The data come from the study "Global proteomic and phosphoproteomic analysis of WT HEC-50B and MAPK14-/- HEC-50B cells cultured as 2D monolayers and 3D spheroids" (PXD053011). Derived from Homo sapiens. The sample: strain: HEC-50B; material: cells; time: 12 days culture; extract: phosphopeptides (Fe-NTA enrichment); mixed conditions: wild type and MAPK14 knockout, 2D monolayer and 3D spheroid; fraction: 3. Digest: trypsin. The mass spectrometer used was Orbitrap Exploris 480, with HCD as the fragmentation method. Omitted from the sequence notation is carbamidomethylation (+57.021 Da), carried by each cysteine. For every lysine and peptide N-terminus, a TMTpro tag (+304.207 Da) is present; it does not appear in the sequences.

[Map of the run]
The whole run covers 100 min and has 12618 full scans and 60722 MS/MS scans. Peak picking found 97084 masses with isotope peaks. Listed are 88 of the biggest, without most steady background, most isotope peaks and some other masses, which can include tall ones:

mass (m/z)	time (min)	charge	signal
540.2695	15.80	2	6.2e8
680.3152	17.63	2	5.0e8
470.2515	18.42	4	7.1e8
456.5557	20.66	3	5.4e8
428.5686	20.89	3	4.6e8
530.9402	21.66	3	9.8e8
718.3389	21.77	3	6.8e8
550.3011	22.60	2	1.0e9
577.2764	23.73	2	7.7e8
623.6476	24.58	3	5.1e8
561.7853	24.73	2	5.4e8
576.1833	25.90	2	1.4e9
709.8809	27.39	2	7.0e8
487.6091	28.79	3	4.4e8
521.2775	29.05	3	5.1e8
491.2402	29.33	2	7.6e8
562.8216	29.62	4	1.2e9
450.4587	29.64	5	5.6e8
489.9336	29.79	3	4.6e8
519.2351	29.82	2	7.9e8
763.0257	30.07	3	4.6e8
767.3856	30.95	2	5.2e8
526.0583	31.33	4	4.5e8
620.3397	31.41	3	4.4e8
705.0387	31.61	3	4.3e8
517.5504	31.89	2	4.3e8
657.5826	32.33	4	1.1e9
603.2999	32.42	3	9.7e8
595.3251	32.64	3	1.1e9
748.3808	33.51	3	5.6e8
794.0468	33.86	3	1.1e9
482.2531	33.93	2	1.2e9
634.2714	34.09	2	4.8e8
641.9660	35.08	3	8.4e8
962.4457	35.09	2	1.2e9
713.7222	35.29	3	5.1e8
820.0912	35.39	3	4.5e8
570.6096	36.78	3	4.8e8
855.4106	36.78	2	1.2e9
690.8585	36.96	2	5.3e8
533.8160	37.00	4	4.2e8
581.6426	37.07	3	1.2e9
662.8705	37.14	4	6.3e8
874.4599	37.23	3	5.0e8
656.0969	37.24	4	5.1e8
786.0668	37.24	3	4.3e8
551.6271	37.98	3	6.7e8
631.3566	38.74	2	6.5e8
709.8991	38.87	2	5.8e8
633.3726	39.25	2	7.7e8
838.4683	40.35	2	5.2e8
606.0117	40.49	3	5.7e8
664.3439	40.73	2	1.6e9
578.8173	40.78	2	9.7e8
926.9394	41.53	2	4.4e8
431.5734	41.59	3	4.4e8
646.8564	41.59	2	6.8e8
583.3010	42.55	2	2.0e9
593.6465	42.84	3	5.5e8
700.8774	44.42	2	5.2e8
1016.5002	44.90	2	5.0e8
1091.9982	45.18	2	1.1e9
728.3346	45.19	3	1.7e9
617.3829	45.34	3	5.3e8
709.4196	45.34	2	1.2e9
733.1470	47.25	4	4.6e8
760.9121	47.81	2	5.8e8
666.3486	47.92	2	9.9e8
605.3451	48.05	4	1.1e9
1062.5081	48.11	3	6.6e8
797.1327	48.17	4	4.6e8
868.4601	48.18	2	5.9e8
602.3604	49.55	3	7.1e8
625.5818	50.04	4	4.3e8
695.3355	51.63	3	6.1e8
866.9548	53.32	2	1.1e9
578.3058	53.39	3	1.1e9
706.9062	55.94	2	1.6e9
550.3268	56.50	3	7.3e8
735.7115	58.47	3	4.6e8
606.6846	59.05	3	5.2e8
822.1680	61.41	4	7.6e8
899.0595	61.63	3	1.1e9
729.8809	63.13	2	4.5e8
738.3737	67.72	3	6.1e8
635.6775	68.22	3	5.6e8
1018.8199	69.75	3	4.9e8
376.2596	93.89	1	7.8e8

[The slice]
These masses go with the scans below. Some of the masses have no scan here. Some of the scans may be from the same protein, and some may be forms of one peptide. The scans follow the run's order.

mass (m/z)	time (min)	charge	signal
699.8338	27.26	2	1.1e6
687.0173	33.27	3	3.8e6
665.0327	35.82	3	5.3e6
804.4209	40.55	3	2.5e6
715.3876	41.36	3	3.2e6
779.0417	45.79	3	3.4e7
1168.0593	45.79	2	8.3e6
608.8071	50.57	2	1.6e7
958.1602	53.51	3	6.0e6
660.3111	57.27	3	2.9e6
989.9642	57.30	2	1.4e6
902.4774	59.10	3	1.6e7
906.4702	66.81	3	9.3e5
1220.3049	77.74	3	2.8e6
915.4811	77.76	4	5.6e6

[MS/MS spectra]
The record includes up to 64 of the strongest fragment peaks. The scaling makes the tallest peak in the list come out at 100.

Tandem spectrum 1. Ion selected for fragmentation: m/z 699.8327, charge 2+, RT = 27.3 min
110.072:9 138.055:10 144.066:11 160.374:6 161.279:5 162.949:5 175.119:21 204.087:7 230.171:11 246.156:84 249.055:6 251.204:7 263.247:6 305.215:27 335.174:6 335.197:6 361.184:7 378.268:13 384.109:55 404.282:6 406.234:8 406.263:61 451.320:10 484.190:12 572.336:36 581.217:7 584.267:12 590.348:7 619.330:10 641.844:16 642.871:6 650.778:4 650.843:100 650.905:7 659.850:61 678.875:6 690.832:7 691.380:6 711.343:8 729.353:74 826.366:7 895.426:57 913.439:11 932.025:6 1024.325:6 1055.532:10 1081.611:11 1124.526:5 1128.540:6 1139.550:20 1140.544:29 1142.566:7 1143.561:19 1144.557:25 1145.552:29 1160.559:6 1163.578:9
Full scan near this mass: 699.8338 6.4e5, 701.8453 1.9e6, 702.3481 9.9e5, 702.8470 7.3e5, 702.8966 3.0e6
Candidate sequences:
- TPS[+79.9663]PAAEDAR, probability 99%
Peaks accounted for: 650.843 (p-H3PO4++), 246.156 (y2), 729.353 (y7), 406.263 (b1), 895.426 (y9-H3PO4), 572.336 (b3-H3PO4), 305.215 (tag ion), 175.119 (y1), 378.268 (a1), 1055.532 (b8-H3PO4), 711.343 (y7-H2O), 361.184 (y3), 690.832 (p-H2O++)

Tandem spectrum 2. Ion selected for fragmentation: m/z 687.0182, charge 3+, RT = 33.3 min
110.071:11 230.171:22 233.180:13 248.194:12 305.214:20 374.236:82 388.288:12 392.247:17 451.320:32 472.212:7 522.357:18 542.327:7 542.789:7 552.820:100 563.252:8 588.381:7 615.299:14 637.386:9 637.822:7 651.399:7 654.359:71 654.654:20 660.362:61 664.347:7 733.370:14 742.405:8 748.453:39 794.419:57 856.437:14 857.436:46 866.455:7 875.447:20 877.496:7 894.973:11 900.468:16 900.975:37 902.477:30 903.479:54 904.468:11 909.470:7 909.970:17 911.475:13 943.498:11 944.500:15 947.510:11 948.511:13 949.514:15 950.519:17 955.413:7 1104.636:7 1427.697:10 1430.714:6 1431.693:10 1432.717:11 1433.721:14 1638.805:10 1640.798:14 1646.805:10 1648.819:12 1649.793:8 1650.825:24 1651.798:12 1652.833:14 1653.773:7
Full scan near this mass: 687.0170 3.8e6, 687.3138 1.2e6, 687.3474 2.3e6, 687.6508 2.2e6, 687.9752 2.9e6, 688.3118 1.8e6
Candidate sequences:
- S[+79.9663]PAAEDAREPEAK, probability 99%
Peaks accounted for: 552.820 (y7++), 654.359 (p-H3PO4+++), 794.419 (y12++), 857.436 (b6-H3PO4), 748.453 (y4), 451.320 (y1), 305.214 (tag ion), 522.357 (y2), 742.405 (b5-H3PO4), 542.789 (b8-H3PO4++), 651.399 (y3), 877.496 (y5), 542.327 (b3-H3PO4), 955.413 (b6), 1104.636 (y7), 472.212 (b1)

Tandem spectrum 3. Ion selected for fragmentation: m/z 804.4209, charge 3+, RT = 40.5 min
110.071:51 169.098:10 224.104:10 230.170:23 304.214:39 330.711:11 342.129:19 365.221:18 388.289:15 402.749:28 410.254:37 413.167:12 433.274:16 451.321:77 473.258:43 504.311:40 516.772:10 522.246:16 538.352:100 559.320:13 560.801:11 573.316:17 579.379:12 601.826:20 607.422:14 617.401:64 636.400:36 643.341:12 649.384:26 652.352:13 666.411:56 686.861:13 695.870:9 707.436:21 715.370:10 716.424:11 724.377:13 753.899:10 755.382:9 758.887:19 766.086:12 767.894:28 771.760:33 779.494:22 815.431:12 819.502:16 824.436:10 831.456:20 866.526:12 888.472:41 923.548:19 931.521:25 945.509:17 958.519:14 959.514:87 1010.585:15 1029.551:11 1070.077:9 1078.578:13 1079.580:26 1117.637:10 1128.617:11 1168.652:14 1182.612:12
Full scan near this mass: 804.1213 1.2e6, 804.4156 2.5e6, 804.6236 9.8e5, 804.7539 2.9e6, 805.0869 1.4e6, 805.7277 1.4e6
Candidate sequences:
- RAQS[+79.9663]TDSLGTSGSLQSK, probability 95%
Peaks accounted for: 538.352 (y2), 451.321 (y1), 666.411 (y3), 473.258 (b6-H3PO4++), 888.472 (b15-H3PO4++), 771.760 (p-H3PO4+++), 767.894 (b13-H3PO4++), 649.384 (y3-NH3), 779.494 (y4), 601.826 (b9-H3PO4++), 923.548 (y6), 365.221 (b4-H3PO4++), 945.509 (b6-H3PO4), 573.316 (b8-H3PO4++), 522.246 (b6++), 1010.585 (y7), 1168.652 (y9), 652.352 (b10-H3PO4++), 724.377 (b12-H3PO4++), 866.526 (y5), 330.711 (b3++), 516.772 (b7-H3PO4++), 824.436 (b14-H3PO4++), 695.870 (b11-H3PO4++)

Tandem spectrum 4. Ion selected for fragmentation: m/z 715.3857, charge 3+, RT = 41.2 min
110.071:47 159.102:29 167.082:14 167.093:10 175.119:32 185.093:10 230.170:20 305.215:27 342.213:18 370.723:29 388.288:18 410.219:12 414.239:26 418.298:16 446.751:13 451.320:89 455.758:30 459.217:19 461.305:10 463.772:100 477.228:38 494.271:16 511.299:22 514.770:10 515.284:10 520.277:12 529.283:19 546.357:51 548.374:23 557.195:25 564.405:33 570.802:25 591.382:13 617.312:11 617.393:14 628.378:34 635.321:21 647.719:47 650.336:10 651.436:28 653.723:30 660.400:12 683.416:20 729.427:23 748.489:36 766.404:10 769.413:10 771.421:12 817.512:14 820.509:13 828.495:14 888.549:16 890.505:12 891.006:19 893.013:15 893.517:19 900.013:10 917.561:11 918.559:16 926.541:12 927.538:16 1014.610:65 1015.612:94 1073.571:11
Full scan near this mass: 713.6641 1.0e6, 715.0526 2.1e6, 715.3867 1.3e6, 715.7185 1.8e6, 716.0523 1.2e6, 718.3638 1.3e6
Candidate sequences:
- LQHGSTETAS[+79.9663]PSIK, probability 70%
- LQHGST[+79.9663]ETASPSIK, probability 10%
Peaks accounted for (best match): 451.320 (y1), 546.357 (b2), 110.071 (imm(H)), 748.489 (y4), 564.405 (y2), 455.758 (b6-H2O++), 370.723 (b4++), 651.436 (y3), 305.215 (tag ion), 414.239 (b5++), 570.802 (b8-H2O++), 683.416 (b3), 529.283 (b7++), 342.213 (b3++), 888.549 (y6-H3PO4), 418.298 (b1), 817.512 (y5-H3PO4), 520.277 (b7-H2O++), 650.336 (y9-H2O++)

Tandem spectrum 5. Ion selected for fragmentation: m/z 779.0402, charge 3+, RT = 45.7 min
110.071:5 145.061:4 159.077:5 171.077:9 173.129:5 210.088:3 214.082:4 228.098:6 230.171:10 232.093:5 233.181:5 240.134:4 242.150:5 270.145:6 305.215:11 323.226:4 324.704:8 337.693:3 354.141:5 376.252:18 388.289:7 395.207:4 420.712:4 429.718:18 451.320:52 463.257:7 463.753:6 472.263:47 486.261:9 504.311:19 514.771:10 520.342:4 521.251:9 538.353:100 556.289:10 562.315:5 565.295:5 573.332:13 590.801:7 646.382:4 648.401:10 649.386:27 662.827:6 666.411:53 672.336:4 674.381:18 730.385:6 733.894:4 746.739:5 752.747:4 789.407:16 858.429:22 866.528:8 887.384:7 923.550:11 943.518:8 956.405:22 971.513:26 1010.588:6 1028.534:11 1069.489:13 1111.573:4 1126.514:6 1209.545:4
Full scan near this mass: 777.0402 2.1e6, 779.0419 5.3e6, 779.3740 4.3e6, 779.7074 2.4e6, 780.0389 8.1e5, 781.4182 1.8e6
Relative to scan 3, this peptide measures about 76.14 Da lighter. Shared peaks include that scan's y1, y2, y3, y5, y6 and y7.
Candidate sequences:
- AQS[+79.9663]TDS[+79.9663]LGTSGSLQSK, probability 85%
- AQST[+79.9663]DS[+79.9663]LGTSGSLQSK, probability 10%
Peaks accounted for (best match): 538.353 (y2), 666.411 (y3), 451.320 (y1), 649.386 (y3-NH3), 956.405 (b6-H3PO4), 504.311 (b2), 674.381 (b4-H3PO4), 376.252 (b1), 789.407 (b5-H3PO4), 1069.489 (b7-H3PO4), 573.332 (b3-H3PO4), 923.550 (y6), 305.215 (tag ion), 648.401 (y3-H2O), 866.528 (y5), 324.704 (y3-H2O++), 887.384 (b5), 1010.588 (y7), 1126.514 (b8-H3PO4), 232.093 (internal-SGS), 242.150 (internal-LQ), 159.077 (internal-GT), 214.082 (internal-SGS-H2O), 520.342 (y2-H2O), 145.061 (internal-SG)

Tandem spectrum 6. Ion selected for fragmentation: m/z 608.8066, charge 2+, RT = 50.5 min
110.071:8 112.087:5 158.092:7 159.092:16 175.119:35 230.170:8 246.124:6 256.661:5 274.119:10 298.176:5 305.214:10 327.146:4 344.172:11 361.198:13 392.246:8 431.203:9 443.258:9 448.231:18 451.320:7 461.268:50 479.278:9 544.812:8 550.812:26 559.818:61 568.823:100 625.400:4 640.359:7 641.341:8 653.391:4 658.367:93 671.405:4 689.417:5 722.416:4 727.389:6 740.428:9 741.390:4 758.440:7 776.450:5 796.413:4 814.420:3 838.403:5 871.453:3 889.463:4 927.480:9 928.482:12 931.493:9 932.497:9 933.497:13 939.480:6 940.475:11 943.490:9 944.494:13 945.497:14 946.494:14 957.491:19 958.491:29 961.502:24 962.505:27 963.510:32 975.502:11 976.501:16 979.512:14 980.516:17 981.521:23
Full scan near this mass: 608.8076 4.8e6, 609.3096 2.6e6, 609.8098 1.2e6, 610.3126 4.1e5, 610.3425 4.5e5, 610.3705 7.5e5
Candidate sequences:
- SS[+79.9663]PLSWR, probability 99%
Peaks accounted for: 658.367 (y5), 559.818 (p-H3PO4++), 461.268 (b2-H3PO4), 175.119 (y1), 448.231 (y3), 159.092 (imm(W)), 361.198 (y2), 344.172 (y2-NH3), 305.214 (tag ion), 431.203 (y3-NH3), 392.246 (b1), 641.341 (y5-NH3), 640.359 (y5-H2O), 158.092 (y1-NH3), 758.440 (b5-H3PO4), 727.389 (y6-H3PO4), 838.403 (b5-H2O), 112.087 (imm(R-NH3)), 298.176 (internal-PLS), 671.405 (b4-H3PO4)

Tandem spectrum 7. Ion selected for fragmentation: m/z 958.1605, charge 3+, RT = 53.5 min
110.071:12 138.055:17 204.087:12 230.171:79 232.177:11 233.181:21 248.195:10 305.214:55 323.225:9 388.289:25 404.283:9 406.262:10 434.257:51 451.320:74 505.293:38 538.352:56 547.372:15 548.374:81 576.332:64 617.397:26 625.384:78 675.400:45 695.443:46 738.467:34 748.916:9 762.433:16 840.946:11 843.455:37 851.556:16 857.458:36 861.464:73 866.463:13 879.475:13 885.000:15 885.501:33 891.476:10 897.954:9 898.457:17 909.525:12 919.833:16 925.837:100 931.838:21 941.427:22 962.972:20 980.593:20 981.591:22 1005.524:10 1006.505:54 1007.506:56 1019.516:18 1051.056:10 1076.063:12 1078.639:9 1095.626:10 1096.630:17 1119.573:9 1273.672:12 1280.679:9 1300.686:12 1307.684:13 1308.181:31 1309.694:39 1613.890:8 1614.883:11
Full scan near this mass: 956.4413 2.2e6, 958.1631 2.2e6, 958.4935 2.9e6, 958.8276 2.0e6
Candidate sequences:
- EAAVSEDGKS[+79.9663]DDELLSSK, probability 99%
Peaks accounted for: 625.384 (y3), 451.320 (y1), 576.332 (b3), 538.352 (y2), 1007.506 (b7 isotope), 305.214 (tag ion), 1006.505 (b7), 434.257 (b1), 675.400 (b4), 505.293 (b2), 738.467 (y4), 981.591 (y6 isotope), 980.593 (y6), 898.457 (b12-H3PO4++ isotope), 851.556 (y5), 762.433 (b5), 885.000 (y11-H3PO4++), 406.262 (a1), 1095.626 (y7), 891.476 (b6), 897.954 (b12-H3PO4++)

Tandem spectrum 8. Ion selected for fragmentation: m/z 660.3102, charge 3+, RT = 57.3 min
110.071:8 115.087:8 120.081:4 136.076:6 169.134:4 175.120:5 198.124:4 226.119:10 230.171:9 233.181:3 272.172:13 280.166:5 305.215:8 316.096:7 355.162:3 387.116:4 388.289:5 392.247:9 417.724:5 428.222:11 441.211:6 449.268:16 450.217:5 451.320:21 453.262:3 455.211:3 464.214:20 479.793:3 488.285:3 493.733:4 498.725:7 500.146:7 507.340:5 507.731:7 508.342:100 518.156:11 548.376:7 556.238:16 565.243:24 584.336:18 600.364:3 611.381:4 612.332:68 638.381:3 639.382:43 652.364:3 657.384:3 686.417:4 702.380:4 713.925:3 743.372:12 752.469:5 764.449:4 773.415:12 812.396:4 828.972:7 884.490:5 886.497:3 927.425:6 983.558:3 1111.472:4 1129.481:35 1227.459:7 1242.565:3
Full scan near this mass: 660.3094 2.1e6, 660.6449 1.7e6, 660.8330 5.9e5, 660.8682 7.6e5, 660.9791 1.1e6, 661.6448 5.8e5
Candidate sequences:
- SGYMS[+79.9663]DSDLMGK, probability 95%
Peaks accounted for: 508.342 (y2), 612.332 (b3), 639.382 (y3), 1129.481 (b8-H3PO4), 451.320 (y1), 584.336 (a3), 449.268 (b2), 743.372 (b4), 392.247 (b1), 305.215 (tag ion), 1227.459 (b8), 136.076 (imm(Y)), 927.425 (b6-H3PO4), 752.469 (y4), 812.396 (b5-H3PO4), 1242.565 (b9-H3PO4)

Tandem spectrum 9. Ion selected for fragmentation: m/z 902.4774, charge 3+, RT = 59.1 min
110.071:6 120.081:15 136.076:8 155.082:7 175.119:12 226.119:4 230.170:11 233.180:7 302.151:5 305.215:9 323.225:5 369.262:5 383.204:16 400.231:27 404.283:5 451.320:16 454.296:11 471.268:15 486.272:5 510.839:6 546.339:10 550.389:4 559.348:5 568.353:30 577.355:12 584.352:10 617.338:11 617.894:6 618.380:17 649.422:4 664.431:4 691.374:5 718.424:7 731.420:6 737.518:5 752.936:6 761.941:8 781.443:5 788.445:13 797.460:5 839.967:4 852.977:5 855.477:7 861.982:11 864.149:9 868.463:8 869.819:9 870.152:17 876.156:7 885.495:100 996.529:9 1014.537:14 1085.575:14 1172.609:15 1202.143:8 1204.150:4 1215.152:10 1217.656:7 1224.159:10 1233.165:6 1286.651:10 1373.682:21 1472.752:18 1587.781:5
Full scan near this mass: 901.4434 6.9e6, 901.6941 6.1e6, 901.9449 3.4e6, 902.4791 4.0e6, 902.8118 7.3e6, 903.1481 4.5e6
Candidate sequences:
- KTS[+79.9663]LDVSNSAEPGFLAPGAR, probability 70%
- KT[+79.9663]SLDVSNSAEPGFLAPGAR, probability 25%
Peaks accounted for (best match): 885.495 (y9), 568.353 (b5-H3PO4++), 400.231 (y4), 1373.682 (y14), 1472.752 (y15), 870.152 (p-H3PO4+++ isotope), 383.204 (y4-NH3), 471.268 (y5), 120.081 (imm(F)), 1172.609 (y12), 1014.537 (y10), 1085.575 (y11), 788.445 (y8), 175.119 (y1), 454.296 (b3-H3PO4++), 617.338 (b5++), 861.982 (b11-H3PO4++), 584.352 (y6), 1286.651 (y13), 305.215 (tag ion), 869.819 (p-H3PO4+++), 996.529 (y10-H2O), 761.941 (b9-H3PO4++), 868.463 (y9-NH3), 155.082 (internal-PG), 718.424 (b8-H3PO4++), 731.420 (y7), 510.839 (b4-H3PO4++), 737.518 (b1), 1587.781 (y16), 797.460 (b10-H3PO4++), 486.272 (internal-PGFLA), 302.151 (internal-PGF), 369.262 (b1++), 226.119 (internal-APG)

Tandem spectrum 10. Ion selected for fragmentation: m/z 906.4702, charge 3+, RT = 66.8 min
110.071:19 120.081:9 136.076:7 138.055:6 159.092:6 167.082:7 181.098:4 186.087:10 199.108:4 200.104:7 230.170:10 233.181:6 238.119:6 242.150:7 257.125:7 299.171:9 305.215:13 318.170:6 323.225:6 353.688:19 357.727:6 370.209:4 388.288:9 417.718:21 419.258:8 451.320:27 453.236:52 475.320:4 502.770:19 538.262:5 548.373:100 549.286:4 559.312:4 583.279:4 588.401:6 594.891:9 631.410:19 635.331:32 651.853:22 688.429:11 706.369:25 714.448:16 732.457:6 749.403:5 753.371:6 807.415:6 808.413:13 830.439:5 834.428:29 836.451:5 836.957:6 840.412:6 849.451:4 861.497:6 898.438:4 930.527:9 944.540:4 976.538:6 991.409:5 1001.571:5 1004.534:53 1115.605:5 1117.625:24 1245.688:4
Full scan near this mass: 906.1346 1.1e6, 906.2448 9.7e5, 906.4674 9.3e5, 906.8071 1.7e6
Candidate sequences:
- NSEAQAVIQGALNASETT[+79.9663]PK, probability 95%
Peaks accounted for: 548.373 (y2), 1004.534 (b7), 635.331 (b3), 834.428 (b5), 451.320 (y1), 706.369 (b4), 1117.625 (b8), 631.410 (y3-H3PO4), 305.215 (tag ion), 186.087 (internal-QG), 299.171 (internal-QAV), 419.258 (b1), 200.104 (internal-AQ), 257.125 (internal-QGA), 242.150 (internal-IQ), 732.457 (y4-H3PO4), 976.538 (a7), 861.497 (y5-H3PO4), 830.439 (y4), 1245.688 (b9), 370.209 (internal-AQAV)

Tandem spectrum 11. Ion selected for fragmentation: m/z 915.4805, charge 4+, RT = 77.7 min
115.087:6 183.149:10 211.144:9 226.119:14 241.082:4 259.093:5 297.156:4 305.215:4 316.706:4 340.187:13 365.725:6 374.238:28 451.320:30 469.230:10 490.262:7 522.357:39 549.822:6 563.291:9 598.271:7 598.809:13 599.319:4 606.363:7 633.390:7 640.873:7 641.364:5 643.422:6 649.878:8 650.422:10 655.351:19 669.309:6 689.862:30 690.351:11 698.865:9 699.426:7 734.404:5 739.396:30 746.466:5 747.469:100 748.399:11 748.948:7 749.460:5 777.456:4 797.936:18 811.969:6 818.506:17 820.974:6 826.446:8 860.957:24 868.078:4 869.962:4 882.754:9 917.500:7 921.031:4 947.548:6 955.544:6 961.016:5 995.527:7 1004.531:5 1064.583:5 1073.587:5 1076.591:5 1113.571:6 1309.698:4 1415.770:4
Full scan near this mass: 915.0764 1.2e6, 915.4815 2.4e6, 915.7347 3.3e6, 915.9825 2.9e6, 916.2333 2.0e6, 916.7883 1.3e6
Candidate sequences:
- RLS[+79.9663]AQGQAISVVGSLSSMSPLEEEAPQAK, probability 99%
Peaks accounted for: 747.469 (y4), 522.357 (y2), 689.862 (b10-H2O++), 451.320 (y1), 739.396 (b11-H2O++), 374.238 (y4++), 655.351 (b9++), 797.936 (b12++), 818.506 (y5), 226.119 (internal-PQ), 598.809 (b8++), 340.187 (internal-PLE), 690.351 (b10-NH3++), 748.399 (b11++), 469.230 (internal-PLEE), 650.422 (y3), 183.149 (internal-PL-CO), 563.291 (b7++), 211.144 (internal-PL), 698.865 (b10++), 826.446 (b13++), 649.878 (b10-H3PO4++), 606.363 (b9-H3PO4++), 748.948 (b12-H3PO4++), 598.271 (internal-PLEEE), 917.500 (b15-H2O++), 633.390 (y3-NH3), 820.974 (b14-H3PO4++), 947.548 (y6), 1113.571 (b19-H2O++), 365.725 (y4-NH3++), 549.822 (b8-H3PO4++), 669.309 (internal-PLEEEA), 643.422 (b3-H3PO4), 1076.591 (y7), 1073.587 (b19-H3PO4++), 259.093 (internal-EE), 1415.770 (y10), 1309.698 (b9), 297.156 (internal-APQ), 305.215 (tag ion), 777.456 (b13-H3PO4++), 921.031 (b16-H3PO4++), 241.082 (internal-EE-H2O), 869.962 (b14++)

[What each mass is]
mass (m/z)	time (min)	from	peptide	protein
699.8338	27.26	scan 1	TPS[+79.9663]PAAEDAR	SYMPK
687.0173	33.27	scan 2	S[+79.9663]PAAEDAREPEAK	SYMPK
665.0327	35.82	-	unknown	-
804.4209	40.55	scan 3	RAQS[+79.9663]TDSLGTSGSLQSK	RABEP1
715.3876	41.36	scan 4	LQHGSTETAS[+79.9663]PSIK (site uncertain)	NAV1
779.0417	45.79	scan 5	AQS[+79.9663]TDS[+79.9663]LGTSGSLQSK (site uncertain)	RABEP1
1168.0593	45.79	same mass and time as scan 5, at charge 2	AQS[+79.9663]TDS[+79.9663]LGTSGSLQSK (site uncertain)	RABEP1
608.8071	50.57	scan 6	SS[+79.9663]PLSWR	NAV1
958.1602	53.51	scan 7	EAAVSEDGKS[+79.9663]DDELLSSK	NAV1
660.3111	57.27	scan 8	SGYMS[+79.9663]DSDLMGK	NAV1
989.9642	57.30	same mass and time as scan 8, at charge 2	SGYMS[+79.9663]DSDLMGK	NAV1
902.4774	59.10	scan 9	KTS[+79.9663]LDVSNSAEPGFLAPGAR (site uncertain)	NAV1
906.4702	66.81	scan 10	NSEAQAVIQGALNASETT[+79.9663]PK	NAV1
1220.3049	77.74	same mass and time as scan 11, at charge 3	RLS[+79.9663]AQGQAISVVGSLSSMSPLEEEAPQAK	SYMPK
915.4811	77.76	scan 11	RLS[+79.9663]AQGQAISVVGSLSSMSPLEEEAPQAK	SYMPK

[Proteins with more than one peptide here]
- Scans 1, 2 and 11: 3 peptides of Symplekin (SYMPK, Q92797). These scans cover residues 492-520 and 1257-1271 of its 1274 residues.
- Scans 3 and 5: 2 peptides of Rab GTPase-binding effector protein 1 (RABEP1, Q15276). These scans cover residues 404-420 of its 862 residues.
- Scans 4, 6, 7, 8, 9 and 10: 6 peptides of Neuron navigator 1 (NAV1, Q8NEY1). These scans cover residues 190-207, 311-317, 387-398, 646-665, 1153-1172 and 1256-1269 of its 1877 residues.